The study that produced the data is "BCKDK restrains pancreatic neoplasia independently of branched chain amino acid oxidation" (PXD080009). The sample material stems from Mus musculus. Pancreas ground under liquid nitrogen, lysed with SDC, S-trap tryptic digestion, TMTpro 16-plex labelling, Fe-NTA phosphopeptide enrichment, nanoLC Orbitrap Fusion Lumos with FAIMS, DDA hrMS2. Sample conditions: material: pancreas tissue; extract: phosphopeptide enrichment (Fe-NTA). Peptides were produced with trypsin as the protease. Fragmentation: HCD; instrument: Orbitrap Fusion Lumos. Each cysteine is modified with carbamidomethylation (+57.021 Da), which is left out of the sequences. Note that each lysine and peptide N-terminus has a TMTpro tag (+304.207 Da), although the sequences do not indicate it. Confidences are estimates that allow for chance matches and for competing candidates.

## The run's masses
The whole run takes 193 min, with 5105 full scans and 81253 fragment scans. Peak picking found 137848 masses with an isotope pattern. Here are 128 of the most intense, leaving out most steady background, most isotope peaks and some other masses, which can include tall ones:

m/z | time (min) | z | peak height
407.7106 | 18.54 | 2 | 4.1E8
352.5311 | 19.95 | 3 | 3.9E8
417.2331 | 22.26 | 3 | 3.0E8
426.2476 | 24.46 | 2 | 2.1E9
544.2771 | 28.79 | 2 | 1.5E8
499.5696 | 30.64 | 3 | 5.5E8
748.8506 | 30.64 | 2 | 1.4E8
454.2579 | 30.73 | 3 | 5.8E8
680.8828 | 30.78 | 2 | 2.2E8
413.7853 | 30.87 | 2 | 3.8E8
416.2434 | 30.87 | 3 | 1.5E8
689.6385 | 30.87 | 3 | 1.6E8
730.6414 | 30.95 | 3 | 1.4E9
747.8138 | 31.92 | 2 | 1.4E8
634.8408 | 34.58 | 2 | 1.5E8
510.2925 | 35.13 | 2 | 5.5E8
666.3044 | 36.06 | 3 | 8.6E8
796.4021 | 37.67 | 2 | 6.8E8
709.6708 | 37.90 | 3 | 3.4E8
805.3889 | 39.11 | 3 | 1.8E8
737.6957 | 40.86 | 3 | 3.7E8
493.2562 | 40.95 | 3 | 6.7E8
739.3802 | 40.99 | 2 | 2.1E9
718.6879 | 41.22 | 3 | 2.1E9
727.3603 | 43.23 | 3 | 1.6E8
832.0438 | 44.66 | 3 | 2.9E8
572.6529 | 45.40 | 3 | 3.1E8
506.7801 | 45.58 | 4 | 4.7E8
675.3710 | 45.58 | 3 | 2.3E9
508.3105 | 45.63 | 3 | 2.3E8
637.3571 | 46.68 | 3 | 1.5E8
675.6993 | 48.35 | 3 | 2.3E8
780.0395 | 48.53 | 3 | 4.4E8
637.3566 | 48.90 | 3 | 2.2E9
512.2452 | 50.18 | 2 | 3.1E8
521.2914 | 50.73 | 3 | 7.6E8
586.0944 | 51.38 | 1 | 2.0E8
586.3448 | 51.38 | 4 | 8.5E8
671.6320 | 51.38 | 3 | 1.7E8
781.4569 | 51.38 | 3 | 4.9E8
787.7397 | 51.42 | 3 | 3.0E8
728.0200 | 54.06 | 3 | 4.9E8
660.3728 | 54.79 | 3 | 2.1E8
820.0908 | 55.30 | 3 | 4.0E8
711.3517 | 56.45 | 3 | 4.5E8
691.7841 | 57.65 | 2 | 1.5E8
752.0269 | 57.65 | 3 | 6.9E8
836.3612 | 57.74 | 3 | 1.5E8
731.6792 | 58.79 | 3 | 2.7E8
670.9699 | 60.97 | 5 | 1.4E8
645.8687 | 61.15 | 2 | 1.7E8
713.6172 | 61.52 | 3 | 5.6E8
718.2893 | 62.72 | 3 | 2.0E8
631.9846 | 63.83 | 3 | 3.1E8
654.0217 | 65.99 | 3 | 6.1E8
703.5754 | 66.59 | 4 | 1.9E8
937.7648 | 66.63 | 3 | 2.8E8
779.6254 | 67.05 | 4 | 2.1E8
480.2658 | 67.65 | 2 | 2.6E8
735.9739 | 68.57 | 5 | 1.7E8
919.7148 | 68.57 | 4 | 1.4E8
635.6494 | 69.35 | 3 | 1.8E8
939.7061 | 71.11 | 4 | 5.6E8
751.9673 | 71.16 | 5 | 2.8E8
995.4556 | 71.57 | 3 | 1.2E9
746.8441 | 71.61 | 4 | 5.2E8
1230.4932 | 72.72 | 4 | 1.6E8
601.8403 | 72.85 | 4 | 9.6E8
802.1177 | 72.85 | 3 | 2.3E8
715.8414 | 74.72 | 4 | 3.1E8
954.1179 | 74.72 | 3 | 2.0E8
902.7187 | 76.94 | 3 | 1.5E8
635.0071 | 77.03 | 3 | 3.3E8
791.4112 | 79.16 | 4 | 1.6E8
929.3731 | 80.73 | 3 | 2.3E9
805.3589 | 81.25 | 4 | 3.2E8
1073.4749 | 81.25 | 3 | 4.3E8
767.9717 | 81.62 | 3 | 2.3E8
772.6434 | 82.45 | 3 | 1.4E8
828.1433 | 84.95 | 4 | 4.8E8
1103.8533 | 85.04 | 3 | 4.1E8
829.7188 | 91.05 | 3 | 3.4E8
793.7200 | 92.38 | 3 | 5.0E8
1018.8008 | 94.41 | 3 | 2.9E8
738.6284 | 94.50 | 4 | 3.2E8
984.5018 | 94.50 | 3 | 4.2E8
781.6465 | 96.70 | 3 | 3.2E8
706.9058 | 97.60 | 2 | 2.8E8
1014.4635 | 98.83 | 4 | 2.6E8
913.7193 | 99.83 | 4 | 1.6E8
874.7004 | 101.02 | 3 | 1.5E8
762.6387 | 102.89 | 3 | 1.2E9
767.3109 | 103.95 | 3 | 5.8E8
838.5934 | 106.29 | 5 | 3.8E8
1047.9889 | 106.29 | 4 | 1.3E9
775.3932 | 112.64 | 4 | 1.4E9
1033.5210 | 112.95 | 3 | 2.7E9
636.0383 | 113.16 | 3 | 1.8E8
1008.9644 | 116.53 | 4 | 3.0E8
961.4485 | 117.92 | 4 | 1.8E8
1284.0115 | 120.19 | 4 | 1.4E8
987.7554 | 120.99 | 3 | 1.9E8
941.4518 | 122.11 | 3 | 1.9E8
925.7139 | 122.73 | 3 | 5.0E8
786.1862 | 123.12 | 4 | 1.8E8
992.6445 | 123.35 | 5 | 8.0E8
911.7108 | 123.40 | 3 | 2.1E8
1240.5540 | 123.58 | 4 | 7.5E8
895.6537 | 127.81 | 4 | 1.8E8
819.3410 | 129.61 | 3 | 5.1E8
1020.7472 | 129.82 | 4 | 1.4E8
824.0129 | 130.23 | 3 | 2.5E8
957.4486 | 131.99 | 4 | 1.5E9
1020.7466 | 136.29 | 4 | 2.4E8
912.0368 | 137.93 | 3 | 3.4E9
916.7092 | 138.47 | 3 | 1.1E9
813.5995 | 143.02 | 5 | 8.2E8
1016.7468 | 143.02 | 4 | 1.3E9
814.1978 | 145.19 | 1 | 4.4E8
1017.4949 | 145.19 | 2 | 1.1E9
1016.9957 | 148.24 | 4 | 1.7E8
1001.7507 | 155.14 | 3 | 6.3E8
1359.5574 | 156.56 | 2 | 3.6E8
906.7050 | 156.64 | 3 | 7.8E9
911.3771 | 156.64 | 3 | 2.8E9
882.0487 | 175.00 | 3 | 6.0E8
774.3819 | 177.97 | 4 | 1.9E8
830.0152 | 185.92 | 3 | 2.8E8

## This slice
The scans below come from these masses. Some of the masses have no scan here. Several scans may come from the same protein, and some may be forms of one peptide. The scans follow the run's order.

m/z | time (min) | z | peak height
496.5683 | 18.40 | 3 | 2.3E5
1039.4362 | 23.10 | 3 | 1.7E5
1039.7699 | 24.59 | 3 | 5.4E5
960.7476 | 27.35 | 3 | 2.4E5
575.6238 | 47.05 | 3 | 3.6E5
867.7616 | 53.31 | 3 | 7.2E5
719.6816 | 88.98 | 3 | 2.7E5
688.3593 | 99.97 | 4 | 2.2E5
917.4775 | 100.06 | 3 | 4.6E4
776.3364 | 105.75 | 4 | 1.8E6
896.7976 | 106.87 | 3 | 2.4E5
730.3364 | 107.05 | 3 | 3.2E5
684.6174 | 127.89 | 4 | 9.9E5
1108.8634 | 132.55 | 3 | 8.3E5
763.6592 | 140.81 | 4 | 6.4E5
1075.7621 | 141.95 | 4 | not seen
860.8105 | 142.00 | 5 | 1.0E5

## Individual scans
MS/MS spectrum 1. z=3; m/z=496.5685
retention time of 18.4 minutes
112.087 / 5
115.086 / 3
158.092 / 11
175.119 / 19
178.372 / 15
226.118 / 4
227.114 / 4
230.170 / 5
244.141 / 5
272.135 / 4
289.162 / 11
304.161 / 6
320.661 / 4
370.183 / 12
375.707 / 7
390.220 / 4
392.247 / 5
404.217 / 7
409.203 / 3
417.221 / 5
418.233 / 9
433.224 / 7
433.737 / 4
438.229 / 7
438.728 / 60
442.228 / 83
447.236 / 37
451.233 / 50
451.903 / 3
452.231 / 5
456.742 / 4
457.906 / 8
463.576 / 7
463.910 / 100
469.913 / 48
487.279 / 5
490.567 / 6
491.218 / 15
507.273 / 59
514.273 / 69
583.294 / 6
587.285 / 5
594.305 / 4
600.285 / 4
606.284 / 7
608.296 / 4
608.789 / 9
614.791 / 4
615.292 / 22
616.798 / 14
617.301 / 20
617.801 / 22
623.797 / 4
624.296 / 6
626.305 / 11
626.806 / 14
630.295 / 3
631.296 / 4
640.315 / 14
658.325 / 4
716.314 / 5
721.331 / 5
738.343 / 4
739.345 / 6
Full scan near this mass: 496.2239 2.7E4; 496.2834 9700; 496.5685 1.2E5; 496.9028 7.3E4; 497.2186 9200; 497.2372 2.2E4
Possible sequences:
* SDSRGS[+79.9663]PQGGR - 0.99
Source protein: F-actin-uncapping protein LRRC16A (Carmil1, Q6EDY6)
Assignments:
463.91: precursor-H3PO4+++
442.23: y9-H3PO4++
514.27: y5
438.73: b6-H3PO4++
507.27: b2
175.12: y1
491.22: y9++
640.32: y7-H3PO4
158.09: y1-NH3
289.16: y3
404.22: b5++
375.71: b4++
490.57: precursor-H2O+++
583.29: y6-H3PO4
392.25: b1
112.09: immonium R-NH3
417.22: y4
244.14: internal SR
594.31: b3
226.12: internal PQ
320.66: y7-H3PO4++
272.14: y3-NH3

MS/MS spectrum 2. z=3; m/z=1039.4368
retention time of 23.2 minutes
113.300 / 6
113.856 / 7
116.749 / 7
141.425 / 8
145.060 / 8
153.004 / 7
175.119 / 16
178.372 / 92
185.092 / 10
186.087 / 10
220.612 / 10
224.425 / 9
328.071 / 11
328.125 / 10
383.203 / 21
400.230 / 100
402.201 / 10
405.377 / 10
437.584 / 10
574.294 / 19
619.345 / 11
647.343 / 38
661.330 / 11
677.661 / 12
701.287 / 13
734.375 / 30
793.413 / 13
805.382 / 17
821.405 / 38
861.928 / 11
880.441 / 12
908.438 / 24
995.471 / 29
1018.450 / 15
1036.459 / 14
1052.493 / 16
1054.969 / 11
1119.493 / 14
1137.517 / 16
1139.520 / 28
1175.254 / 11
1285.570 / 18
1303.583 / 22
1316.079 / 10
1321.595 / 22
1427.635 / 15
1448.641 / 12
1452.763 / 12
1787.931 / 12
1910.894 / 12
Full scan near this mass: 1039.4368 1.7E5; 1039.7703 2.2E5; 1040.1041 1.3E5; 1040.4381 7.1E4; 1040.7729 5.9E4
Possible sequences:
* GGGGNSSSSGSGSGSGSGS[+79.9663]PSTGSSGSSSSPGAR - 0.50
* GGGGNSSSSGSGSGSGSGSPS[+79.9663]TGSSGSSSSPGAR - 0.15
* GGGGNSSSSGSGSGSGS[+79.9663]GSPSTGSSGSSSSPGAR - 0.10
These differ only in where the modification sits.
Source protein: Aspartyl/asparaginyl beta-hydroxylase (Asph, Q8BSY0), if the peptide is right
Assignments under the best match:
400.23: y4
821.41: b7
647.34: b5
734.38: b6
995.47: b9
1139.52: b11
908.44: b8
1321.60: y15
1303.58: y15-H2O
383.20: y4-NH3
574.29: y6
805.38: y9
1052.49: b10
1137.52: y13
175.12: y1
1427.64: b15
1018.45: y12-H2O
1036.46: y12
1119.49: y13-H2O
793.41: a7
880.44: a8
661.33: y7
619.35: a5
185.09: internal PS
145.06: internal SG

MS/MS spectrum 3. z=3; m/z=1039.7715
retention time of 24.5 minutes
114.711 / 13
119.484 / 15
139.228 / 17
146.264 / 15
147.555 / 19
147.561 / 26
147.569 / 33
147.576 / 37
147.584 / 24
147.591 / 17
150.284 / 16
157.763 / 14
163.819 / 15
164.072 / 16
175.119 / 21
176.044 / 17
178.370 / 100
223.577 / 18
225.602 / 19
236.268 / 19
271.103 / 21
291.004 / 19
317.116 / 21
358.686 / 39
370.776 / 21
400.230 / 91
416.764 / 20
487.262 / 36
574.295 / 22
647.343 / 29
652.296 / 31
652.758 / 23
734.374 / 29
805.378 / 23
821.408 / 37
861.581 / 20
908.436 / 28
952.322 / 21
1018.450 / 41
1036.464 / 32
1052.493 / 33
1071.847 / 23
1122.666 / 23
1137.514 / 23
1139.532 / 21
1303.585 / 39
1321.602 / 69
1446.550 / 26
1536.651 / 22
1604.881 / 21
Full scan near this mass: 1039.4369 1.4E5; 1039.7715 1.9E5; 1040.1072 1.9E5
Possible sequences:
* GGGGNSSSSGSGSGSGSGS[+79.9663]PSTGSSGSSSSPGAR isolated at M+1 - 0.35
* GGGGNSSSSGSGSGSGSGSPS[+79.9663]TGSSGSSSSPGAR isolated at M+1 - 0.20
* GGGGNSSSSGSGS[+79.9663]GSGSGSPSTGSSGSSSSPGAR isolated at M+1 - 0.10
* GGGGNSSSSGSGSGS[+79.9663]GSGSPSTGSSGSSSSPGAR isolated at M+1 - 0.10
These differ only in where the modification sits.
Source protein: Aspartyl/asparaginyl beta-hydroxylase (Asph, Q8BSY0), if the peptide is right
Assignments under the best match:
400.23: y4
1321.60: y15
1018.45: y12-H2O
1303.59: y15-H2O
821.41: b7
487.26: y5
1052.49: b10
1036.46: y12
652.30: y15-H2O++
647.34: b5
734.37: b6
908.44: b8
805.38: y9
1137.51: y13
574.30: y6
1139.53: b11
175.12: y1

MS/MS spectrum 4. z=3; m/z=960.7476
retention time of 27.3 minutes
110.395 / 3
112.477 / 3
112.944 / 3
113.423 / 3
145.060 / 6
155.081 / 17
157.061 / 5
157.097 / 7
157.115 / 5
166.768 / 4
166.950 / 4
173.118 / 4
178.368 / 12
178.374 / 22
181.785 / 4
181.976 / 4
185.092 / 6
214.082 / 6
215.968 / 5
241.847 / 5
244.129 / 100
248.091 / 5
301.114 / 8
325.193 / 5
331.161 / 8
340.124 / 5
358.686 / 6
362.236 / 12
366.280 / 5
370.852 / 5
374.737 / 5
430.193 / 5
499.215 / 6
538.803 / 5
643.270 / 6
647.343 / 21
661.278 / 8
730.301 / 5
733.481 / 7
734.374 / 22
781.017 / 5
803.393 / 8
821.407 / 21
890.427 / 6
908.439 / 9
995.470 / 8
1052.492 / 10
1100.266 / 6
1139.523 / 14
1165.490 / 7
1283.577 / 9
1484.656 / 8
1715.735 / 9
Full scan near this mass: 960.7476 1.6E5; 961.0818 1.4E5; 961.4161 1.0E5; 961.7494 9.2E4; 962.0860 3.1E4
Possible sequences:
* GGGGNSSSSGSGSGSGSGSPSTGSSGSSSSPGA - 0.90
Source protein: Aspartyl/asparaginyl beta-hydroxylase (Asph, Q8BSY0)
Assignments:
244.13: y3
734.37: b6
647.34: b5
821.41: b7
155.08: internal PG
1139.52: b11
362.24: b1
1052.49: b10
908.44: b8
1283.58: b13
1715.74: b19
803.39: b7-H2O
331.16: y4
1484.66: b16
995.47: b9
1165.49: y14
157.10: internal SP-CO
890.43: b8-H2O
185.09: internal SP
145.06: internal SG
430.19: internal PSTGS

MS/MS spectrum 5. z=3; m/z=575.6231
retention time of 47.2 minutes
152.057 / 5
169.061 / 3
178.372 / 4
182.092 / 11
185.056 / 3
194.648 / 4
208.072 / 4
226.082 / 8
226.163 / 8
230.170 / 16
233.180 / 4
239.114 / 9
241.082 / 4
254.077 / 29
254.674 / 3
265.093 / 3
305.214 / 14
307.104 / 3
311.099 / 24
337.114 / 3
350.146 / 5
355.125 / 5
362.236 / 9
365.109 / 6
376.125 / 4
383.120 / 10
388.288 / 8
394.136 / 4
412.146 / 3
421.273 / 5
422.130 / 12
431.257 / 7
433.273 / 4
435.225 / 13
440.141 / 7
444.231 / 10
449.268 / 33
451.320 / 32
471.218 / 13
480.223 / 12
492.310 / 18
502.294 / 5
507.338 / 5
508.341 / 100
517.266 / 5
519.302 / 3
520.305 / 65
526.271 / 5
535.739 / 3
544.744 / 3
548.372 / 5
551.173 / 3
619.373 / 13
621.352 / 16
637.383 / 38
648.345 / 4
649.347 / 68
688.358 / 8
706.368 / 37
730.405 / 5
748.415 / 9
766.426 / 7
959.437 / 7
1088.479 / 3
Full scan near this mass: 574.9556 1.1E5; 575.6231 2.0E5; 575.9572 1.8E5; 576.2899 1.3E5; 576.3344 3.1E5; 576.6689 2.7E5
Possible sequences: no peptide assigned

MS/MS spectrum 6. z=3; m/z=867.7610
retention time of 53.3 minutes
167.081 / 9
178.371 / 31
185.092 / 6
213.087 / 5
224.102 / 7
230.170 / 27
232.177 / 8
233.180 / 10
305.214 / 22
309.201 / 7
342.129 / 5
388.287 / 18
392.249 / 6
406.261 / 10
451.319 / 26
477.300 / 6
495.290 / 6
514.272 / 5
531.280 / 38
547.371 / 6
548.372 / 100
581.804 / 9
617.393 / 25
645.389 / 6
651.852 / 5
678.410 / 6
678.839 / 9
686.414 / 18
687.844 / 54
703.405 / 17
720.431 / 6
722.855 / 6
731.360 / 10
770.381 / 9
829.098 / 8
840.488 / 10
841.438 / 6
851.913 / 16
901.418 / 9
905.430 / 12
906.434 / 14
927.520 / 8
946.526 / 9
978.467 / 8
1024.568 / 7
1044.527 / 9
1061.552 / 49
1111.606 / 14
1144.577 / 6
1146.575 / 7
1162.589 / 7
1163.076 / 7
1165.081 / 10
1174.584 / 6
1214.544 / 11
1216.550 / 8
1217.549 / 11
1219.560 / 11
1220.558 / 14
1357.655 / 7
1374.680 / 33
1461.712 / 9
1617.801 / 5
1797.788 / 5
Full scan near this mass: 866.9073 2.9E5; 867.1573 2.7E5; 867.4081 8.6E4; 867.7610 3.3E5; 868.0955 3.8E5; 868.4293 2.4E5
Possible sequences:
* TASRPEDTPDSPSGPSS[+79.9663]PK - 0.98
Source protein: F-actin-uncapping protein LRRC16A (Carmil1, Q6EDY6)
Assignments:
548.37: y2
687.84: b10++
1061.55: b7
531.28: b7++
1374.68: b10
451.32: y1
617.39: y3-H3PO4
305.21: whole tag
703.41: b4-NH3
851.91: b14++
406.26: b1
731.36: b11++
581.80: b8++
1461.71: b11
167.08: internal SP-H2O
946.53: b6
678.84: b10-H2O++
1044.53: b7-NH3
978.47: b17-H3PO4++
1357.66: b10-NH3
309.20: y3-H3PO4++
185.09: internal SP
720.43: b4
477.30: b2
342.13: internal PED
213.09: internal PD

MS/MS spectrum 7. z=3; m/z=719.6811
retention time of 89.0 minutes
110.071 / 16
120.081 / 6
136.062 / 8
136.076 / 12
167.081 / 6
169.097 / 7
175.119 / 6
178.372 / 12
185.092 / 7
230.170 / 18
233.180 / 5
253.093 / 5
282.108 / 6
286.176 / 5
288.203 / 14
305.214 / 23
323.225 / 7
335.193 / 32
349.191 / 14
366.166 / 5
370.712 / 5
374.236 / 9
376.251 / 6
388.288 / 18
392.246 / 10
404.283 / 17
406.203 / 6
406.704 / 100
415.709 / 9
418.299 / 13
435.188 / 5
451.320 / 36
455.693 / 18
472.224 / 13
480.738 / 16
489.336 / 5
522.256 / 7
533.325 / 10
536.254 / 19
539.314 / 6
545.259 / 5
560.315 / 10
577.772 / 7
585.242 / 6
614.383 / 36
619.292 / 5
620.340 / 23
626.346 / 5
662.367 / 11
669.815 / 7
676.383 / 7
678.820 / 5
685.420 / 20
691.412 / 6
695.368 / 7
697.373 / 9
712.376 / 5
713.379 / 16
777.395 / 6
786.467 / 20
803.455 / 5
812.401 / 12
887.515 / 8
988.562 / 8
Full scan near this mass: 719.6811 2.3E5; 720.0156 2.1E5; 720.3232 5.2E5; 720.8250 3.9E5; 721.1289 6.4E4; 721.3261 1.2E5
Possible sequences:
* S[+79.9663]WHDMQTTTAYK - 0.99
Source protein: Tumor protein D53 (Tpd52l1, O54818)
Assignments:
406.70: b4-H3PO4++
451.32: y1
614.38: y2
305.21: whole tag
786.47: y4
685.42: y3
536.25: b6-H3PO4++
455.69: b4++
110.07: immonium H
349.19: b3-H3PO4++
472.22: b5-H3PO4++
812.40: b4-H3PO4
136.08: immonium Y
560.32: b2-H3PO4
697.37: b3-H3PO4
887.52: y5
988.56: y6
585.24: b6++
253.09: internal HD

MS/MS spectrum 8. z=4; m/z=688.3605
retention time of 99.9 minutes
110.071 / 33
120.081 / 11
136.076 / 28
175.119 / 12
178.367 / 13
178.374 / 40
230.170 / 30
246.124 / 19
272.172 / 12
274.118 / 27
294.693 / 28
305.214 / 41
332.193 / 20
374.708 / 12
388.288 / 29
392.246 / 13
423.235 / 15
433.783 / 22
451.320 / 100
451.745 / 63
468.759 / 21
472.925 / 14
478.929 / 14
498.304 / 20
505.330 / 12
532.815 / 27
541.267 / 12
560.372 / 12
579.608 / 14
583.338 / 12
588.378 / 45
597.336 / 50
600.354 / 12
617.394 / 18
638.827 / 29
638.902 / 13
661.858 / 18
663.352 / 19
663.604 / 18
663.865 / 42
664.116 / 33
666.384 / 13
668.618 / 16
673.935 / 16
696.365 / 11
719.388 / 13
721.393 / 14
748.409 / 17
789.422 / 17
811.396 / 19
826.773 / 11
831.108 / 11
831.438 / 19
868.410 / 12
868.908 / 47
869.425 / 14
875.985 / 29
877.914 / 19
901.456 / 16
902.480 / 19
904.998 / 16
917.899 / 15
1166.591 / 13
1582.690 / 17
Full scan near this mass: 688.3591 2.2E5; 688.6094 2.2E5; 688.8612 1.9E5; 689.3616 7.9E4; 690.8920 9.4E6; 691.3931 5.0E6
Possible sequences:
* SLS[+79.9663]KLNLCEDGPCHK - 0.99
Source protein: Scavenger receptor class A member 5 (Scara5, Q8K299)
Assignments:
451.32: y1
451.75: y5++
588.38: y2
663.87: precursor-H3PO4++++
305.21: whole tag
110.07: immonium H
664.12: precursor-H3PO4++++ isotope
875.99: b10-H3PO4++
294.69: y2++
902.48: y5
617.39: b6-H3PO4++
748.41: y3
673.94: b7-H3PO4++
423.24: y4++
392.25: b1
666.38: b6++
505.33: b2
374.71: y3++
600.35: b5-H2O++
560.37: b5-H3PO4++

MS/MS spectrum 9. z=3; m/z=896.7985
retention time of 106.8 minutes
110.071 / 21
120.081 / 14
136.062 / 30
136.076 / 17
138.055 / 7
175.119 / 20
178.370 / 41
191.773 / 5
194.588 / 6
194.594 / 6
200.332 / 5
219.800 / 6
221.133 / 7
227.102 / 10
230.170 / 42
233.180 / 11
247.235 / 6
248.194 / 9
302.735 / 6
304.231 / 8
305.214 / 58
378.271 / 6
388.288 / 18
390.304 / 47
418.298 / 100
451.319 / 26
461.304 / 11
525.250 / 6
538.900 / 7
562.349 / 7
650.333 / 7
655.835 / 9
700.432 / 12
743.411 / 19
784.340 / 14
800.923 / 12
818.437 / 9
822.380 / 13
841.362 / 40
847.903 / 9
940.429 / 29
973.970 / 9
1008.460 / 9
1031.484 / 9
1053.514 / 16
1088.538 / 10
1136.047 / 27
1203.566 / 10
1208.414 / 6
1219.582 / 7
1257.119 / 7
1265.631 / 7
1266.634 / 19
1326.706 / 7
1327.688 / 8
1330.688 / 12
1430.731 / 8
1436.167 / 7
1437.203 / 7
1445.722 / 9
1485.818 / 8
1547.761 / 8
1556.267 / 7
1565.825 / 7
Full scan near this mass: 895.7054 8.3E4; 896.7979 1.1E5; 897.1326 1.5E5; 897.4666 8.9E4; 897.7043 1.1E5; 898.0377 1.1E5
Possible sequences:
* LPLDDDDDKIVGGYTCQR - 0.90
Source protein: trypsin (Prss3b, Q9CPN9)
Assignments:
418.30: b1
305.21: whole tag
390.30: a1
841.36: y7
940.43: y8
1136.05: y17++
175.12: y1
743.41: y10++
136.08: immonium Y
1053.51: y9
784.34: y6
800.92: y11++
1203.57: b8
1088.54: b7
818.44: b9++
1485.82: y10

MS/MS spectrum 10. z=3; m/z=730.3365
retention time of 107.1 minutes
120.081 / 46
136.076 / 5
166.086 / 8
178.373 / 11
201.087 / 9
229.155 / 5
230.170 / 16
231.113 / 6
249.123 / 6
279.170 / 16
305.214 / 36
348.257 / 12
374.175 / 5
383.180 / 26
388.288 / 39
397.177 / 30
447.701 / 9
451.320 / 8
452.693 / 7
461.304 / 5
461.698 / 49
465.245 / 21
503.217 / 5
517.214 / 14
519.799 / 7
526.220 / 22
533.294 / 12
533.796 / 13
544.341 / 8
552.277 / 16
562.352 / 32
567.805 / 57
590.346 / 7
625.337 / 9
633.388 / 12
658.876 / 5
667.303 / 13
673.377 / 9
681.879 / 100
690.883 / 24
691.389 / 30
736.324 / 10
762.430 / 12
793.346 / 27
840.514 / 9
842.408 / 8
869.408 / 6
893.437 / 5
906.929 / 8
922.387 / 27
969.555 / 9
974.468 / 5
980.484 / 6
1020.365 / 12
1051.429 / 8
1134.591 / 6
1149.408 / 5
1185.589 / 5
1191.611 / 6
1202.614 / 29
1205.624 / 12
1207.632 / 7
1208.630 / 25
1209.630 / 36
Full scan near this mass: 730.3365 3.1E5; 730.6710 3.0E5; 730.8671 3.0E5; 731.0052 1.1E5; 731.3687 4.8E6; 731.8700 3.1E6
Possible sequences:
* CSDS[+79.9663]GEEAEKEFI - 0.99
Source protein: F-actin-uncapping protein LRRC16A (Carmil1, Q6EDY6)
Assignments:
120.08: immonium F
305.21: whole tag
691.39: internal EKE
922.39: b6-H3PO4
793.35: b5-H3PO4
465.25: b1
552.28: b2
279.17: y2
667.30: b3
633.39: internal AEK
762.43: internal EAEK
1020.37: b6
736.32: b4-H3PO4
840.51: y4
969.56: y5
842.41: b10-H3PO4++
1051.43: b7-H3PO4
906.93: b11-H3PO4++
1149.41: b7

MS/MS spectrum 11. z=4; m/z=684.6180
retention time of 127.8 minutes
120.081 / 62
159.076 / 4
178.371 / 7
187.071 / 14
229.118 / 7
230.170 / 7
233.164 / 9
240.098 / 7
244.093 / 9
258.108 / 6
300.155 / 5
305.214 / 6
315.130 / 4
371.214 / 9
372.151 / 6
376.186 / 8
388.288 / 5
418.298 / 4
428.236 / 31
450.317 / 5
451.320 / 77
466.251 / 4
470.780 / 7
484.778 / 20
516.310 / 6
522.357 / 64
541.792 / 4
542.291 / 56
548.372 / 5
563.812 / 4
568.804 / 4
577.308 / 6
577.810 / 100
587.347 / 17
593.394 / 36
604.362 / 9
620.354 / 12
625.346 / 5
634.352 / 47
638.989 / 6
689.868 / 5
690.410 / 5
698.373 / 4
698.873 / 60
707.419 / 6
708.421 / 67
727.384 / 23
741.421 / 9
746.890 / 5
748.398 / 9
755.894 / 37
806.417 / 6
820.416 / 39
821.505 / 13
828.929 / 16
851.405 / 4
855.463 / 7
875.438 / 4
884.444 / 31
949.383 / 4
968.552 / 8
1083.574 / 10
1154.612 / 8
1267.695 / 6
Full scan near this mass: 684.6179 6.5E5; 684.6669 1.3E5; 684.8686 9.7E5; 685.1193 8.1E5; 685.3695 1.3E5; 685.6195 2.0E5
Possible sequences:
* LGEHNIDALEGGEQFIDAAK - 0.99
Source protein: trypsin (Prss3b, Q9CPN9)
Assignments:
577.81: b8++
451.32: y1
708.42: y4
522.36: y2
120.08: immonium F
698.87: b10++
542.29: b7++
634.35: b9++
820.42: b13++
755.89: b12++
593.39: y3
884.44: b14++
428.24: b5++
727.38: b11++
484.78: b6++
187.07: internal GE
821.51: y5
1083.57: b7
371.21: b4++
244.09: internal EGG
604.36: b3
741.42: b4
968.55: b6
1154.61: b8
376.19: internal FID
240.10: internal EQ-H2O
229.12: internal ID
855.46: b5
305.21: whole tag
258.11: internal EQ
372.15: internal GGEQ
1267.70: b9
690.41: y4-H2O
300.16: internal IDA
746.89: b12-H2O++
689.87: b10-H2O++
625.35: b9-H2O++
418.30: b1
568.80: b8-H2O++
875.44: b14-H2O++
315.13: internal GEQ
159.08: internal GE-CO

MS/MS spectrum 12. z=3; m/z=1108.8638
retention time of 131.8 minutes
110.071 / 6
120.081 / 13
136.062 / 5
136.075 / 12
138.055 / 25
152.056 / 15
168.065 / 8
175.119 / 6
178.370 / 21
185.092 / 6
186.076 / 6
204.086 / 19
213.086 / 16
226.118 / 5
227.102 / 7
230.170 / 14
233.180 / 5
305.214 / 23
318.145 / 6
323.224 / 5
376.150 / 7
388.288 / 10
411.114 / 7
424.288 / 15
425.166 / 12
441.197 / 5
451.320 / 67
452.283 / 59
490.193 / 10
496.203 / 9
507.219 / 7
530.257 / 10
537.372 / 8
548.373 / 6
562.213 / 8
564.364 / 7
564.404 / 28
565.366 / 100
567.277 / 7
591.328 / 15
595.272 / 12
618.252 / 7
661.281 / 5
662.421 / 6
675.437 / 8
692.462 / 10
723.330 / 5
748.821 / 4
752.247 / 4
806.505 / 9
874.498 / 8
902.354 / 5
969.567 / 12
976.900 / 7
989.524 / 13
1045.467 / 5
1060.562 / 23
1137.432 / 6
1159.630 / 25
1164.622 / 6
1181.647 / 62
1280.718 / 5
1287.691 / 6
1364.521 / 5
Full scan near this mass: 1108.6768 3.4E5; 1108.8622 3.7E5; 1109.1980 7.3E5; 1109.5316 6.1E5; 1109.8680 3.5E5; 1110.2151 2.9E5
Possible sequences:
* FLPPDDAVQSDDDS[+79.9663]GTVPDYNQLK - 0.45
* FLPPDDAVQS[+79.9663]DDDSGTVPDYNQLK - 0.40
* FLPPDDAVQSDDDSGT[+79.9663]VPDYNQLK - 0.10
These differ only in where the modification sits.
Source protein: Host cell factor 1 (Hcfc1, Q61191)
Assignments under the best match:
565.37: b2
451.32: y1
1181.65: y7
452.28: b1
564.40: y2
1159.63: b8
305.21: whole tag
1060.56: b7
213.09: internal PD
591.33: y7++
424.29: a1
120.08: immonium F
989.52: b6
595.27: internal PPDDAV
136.08: immonium Y
969.57: y5
425.17: internal PPDD
692.46: y3
490.19: internal PDYN
496.20: internal PPDDA
806.51: y4
874.50: b5
537.37: a2
675.44: y3-NH3
618.25: internal PDYNQ
376.15: internal PDY
1287.69: b9
1164.62: y7-NH3
662.42: b3
185.09: internal PD-CO
1280.72: y8

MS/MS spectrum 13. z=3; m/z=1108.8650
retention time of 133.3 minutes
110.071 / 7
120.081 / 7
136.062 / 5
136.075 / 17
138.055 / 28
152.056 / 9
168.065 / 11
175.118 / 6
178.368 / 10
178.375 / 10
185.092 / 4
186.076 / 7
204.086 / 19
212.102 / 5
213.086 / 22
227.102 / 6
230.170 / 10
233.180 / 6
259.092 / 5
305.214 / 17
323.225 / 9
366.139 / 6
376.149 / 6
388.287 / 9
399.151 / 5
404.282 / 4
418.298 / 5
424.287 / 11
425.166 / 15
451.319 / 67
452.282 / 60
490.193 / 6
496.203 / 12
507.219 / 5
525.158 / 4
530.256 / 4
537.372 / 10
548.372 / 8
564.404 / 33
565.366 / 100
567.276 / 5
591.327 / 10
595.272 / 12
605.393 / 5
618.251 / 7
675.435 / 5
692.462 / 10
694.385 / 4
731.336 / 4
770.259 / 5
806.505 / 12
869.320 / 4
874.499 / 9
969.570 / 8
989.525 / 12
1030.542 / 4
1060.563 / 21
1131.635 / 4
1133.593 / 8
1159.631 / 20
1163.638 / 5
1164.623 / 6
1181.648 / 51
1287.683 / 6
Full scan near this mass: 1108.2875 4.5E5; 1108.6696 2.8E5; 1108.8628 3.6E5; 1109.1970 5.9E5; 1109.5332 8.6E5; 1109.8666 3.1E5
Possible sequences:
* FLPPDDAVQSDDDS[+79.9663]GTVPDYNQLK - 0.40
* FLPPDDAVQS[+79.9663]DDDSGTVPDYNQLK - 0.40
* FLPPDDAVQSDDDSGT[+79.9663]VPDYNQLK - 0.20
These differ only in where the modification sits.
Source protein: Host cell factor 1 (Hcfc1, Q61191)
Assignments under the best match:
565.37: b2
451.32: y1
452.28: b1
1181.65: y7
564.40: y2
213.09: internal PD
1060.56: b7
1159.63: b8
305.21: whole tag
136.08: immonium Y
425.17: internal PPDD
989.53: b6
595.27: internal PPDDAV
496.20: internal PPDDA
806.51: y4
424.29: a1
692.46: y3
537.37: a2
591.33: y7++
874.50: b5
969.57: y5
618.25: internal PDYNQ
120.08: immonium F
490.19: internal PDYN
1164.62: y7-NH3
1287.68: b9
376.15: internal PDY
675.44: y3-NH3
1163.64: y7-H2O
399.15: internal PDDA
731.34: internal PDYNQL
185.09: internal PD-CO
1131.64: a8

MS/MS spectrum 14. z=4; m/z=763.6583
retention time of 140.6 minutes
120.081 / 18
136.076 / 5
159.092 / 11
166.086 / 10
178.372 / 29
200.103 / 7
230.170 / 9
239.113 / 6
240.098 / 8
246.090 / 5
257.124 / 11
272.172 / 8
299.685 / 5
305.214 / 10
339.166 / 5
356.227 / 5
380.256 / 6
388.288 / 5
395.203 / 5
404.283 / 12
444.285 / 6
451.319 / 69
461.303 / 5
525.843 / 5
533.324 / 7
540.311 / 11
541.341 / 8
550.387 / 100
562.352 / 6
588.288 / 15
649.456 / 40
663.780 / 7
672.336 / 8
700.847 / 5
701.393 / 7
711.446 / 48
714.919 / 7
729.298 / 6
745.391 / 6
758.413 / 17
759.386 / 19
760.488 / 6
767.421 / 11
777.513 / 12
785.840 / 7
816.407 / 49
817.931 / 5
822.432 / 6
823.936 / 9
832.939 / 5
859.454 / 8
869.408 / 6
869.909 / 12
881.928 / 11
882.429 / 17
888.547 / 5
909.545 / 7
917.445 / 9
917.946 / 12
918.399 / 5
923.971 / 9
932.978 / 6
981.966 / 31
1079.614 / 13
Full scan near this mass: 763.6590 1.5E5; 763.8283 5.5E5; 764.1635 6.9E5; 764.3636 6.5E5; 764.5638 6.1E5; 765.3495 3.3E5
Possible sequences:
* VHGLPTTS[+79.9663]PSGVNMAELAQQVVK - 0.80
* VHGLPTT[+79.9663]SPSGVNMAELAQQVVK - 0.15
These differ only in where the modification sits.
Source protein: Transcription factor EB (Tfeb, Q9R210)
Assignments under the best match:
550.39: y2
451.32: y1
816.41: b13++
711.45: b4
649.46: y3
981.97: b16++
759.39: b12++
882.43: b14++ isotope
1079.61: b8-H3PO4
404.28: b1
917.95: b15++ isotope
777.51: y4
881.93: b14++
767.42: b13-H3PO4++
257.12: internal QQ
540.31: b8-H3PO4++
305.21: whole tag
917.45: b15++
672.34: b10-H2O++
541.34: b2
909.55: b6
200.10: internal AQ
760.49: y4-NH3
932.98: b16-H3PO4++
888.55: y5-NH3
299.69: b3++
832.94: b14-H3PO4++
246.09: internal NM
356.23: b4++
700.85: b11-H2O++

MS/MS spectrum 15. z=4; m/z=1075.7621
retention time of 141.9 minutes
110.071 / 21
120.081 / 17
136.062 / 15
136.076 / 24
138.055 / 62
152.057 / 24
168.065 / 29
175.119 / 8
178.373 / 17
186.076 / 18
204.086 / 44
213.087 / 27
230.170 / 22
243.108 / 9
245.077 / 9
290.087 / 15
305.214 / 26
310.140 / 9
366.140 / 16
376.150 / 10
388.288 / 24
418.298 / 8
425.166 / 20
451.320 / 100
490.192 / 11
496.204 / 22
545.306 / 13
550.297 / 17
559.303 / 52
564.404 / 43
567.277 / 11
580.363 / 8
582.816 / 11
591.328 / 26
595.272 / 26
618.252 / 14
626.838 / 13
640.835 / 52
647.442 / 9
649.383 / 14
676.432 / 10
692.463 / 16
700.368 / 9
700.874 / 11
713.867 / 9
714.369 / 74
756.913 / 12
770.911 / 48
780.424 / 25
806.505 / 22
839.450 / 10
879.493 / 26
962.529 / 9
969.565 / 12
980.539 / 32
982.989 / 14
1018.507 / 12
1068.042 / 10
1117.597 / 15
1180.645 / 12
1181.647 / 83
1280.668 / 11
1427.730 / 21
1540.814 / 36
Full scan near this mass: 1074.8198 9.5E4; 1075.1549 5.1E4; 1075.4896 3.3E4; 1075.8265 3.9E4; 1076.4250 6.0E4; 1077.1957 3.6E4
Possible sequences:
* GTSVMVTHYFLPPDDAVQS[+79.9663]DDDSGTVPDYNQLK - 0.45
* GTSVMVTHYFLPPDDAVQSDDDS[+79.9663]GTVPDYNQLK - 0.40
* GTSVMVTHYFLPPDDAVQSDDDSGT[+79.9663]VPDYNQLK - 0.15
These differ only in where the modification sits.
Source protein: Host cell factor 1 (Hcfc1, Q61191)
Assignments under the best match:
451.32: y1
1181.65: y7
714.37: b10++
559.30: b8++
640.84: b9++
770.91: b11++
564.40: y2
1540.81: b11
980.54: b7
213.09: internal PD
879.49: b6
595.27: internal PPDDAV
591.33: y7++
305.21: whole tag
780.42: b5
136.08: immonium Y
496.20: internal PPDDA
806.51: y4
110.07: immonium H
1427.73: b10
425.17: internal PPDD
120.08: immonium F
550.30: b8-H2O++
692.46: y3
1117.60: b8
982.99: b15++
618.25: internal PDYNQ
649.38: b4
969.57: y5
1018.51: b16++
582.82: y7-NH3++
490.19: internal PDYN
1280.67: b9
376.15: internal PDY
1068.04: b17++
962.53: b7-H2O
310.14: internal PPD
243.11: internal NQ

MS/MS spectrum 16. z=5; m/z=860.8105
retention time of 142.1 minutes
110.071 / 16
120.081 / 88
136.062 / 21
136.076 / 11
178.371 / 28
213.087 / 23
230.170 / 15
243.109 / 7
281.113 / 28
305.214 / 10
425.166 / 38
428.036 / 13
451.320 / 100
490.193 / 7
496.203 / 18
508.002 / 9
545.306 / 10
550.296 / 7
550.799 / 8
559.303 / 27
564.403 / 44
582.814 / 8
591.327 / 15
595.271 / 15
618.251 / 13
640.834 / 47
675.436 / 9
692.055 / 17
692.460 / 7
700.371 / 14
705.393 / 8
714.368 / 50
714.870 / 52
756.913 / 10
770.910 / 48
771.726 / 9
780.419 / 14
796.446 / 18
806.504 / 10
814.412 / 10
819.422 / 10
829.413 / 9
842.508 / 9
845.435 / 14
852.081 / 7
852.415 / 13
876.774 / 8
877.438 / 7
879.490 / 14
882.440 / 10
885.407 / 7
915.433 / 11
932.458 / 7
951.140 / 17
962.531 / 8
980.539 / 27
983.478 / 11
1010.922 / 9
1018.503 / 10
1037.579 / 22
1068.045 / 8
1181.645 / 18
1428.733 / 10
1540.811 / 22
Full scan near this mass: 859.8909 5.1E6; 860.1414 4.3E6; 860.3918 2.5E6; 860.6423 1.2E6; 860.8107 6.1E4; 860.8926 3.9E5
Possible sequences:
* GTSVMVTHYFLPPDDAVQS[+79.9663]DDDSGTVPDYNQLK - 0.40
* GTSVMVTHYFLPPDDAVQSDDDS[+79.9663]GTVPDYNQLK - 0.35
* GTSVMVTHYFLPPDDAVQSDDDSGT[+79.9663]VPDYNQLK - 0.15
These differ only in where the modification sits.
Source protein: Host cell factor 1 (Hcfc1, Q61191)
Assignments under the best match:
451.32: y1
120.08: immonium F
714.87: b10++ isotope
714.37: b10++
770.91: b11++
640.83: b9++
564.40: y2
425.17: internal PPDD
559.30: b8++
980.54: b7
213.09: internal PD
1540.81: b11
496.20: internal PPDDA
1181.65: y7
110.07: immonium H
591.33: y7++
595.27: internal PPDDAV
780.42: b5
879.49: b6
618.25: internal PDYNQ
136.08: immonium Y
806.50: y4
1018.50: b16++
305.21: whole tag
675.44: y3-NH3
582.81: y7-NH3++
550.80: b8-H2O++ isotope
962.53: b7-H2O
1068.05: b17++
490.19: internal PDYN
692.46: y3
243.11: internal NQ
550.30: b8-H2O++

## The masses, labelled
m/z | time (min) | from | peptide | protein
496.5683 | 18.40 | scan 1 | SDSRGS[+79.9663]PQGGR | Carmil1
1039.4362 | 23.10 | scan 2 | GGGGNSSSSGSGSGSGSGS[+79.9663]PSTGSSGSSSSPGAR (uncertain) | Asph, if the peptide is right
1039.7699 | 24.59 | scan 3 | GGGGNSSSSGSGSGSGSGS[+79.9663]PSTGSSGSSSSPGAR isolated at M+1 (only a guess) | Asph, if the peptide is right
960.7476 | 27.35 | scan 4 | GGGGNSSSSGSGSGSGSGSPSTGSSGSSSSPGA | Asph
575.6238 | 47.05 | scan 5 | unknown | -
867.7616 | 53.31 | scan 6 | TASRPEDTPDSPSGPSS[+79.9663]PK | Carmil1
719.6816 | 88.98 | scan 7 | S[+79.9663]WHDMQTTTAYK | Tpd52l1
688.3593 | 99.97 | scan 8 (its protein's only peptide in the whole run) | SLS[+79.9663]KLNLCEDGPCHK | Scara5 (rests on one peptide)
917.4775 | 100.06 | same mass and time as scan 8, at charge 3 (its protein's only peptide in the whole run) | SLS[+79.9663]KLNLCEDGPCHK | Scara5 (rests on one peptide)
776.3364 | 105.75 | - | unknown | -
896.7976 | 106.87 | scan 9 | LPLDDDDDKIVGGYTCQR | Prss3b
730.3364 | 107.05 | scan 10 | CSDS[+79.9663]GEEAEKEFI | Carmil1
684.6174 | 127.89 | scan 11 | LGEHNIDALEGGEQFIDAAK | Prss3b
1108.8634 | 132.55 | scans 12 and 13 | FLPPDDAVQSDDDS[+79.9663]GTVPDYNQLK (site uncertain) | Hcfc1
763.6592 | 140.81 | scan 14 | VHGLPTTS[+79.9663]PSGVNMAELAQQVVK (site uncertain) | Tfeb
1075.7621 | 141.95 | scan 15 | GTSVMVTHYFLPPDDAVQS[+79.9663]DDDSGTVPDYNQLK (site uncertain) | Hcfc1
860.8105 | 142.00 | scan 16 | GTSVMVTHYFLPPDDAVQS[+79.9663]DDDSGTVPDYNQLK (site uncertain) | Hcfc1

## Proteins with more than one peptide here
- Scans 1, 6 and 10: 3 peptides of F-actin-uncapping protein LRRC16A (Carmil1, Q6EDY6). These scans cover residues 1148-1158, 1279-1297 and 1360-1372 of its 1374 residues.
- Scans 9 and 11: 2 peptides of trypsin (Prss3b, Q9CPN9). These scans cover residues 16-33 and 74-93 of its 247 residues.
- Scans 12, 13, 15 and 16: 2 peptides of Host cell factor 1 (Hcfc1, Q61191). These scans cover residues 1830-1862 of its 2045 residues.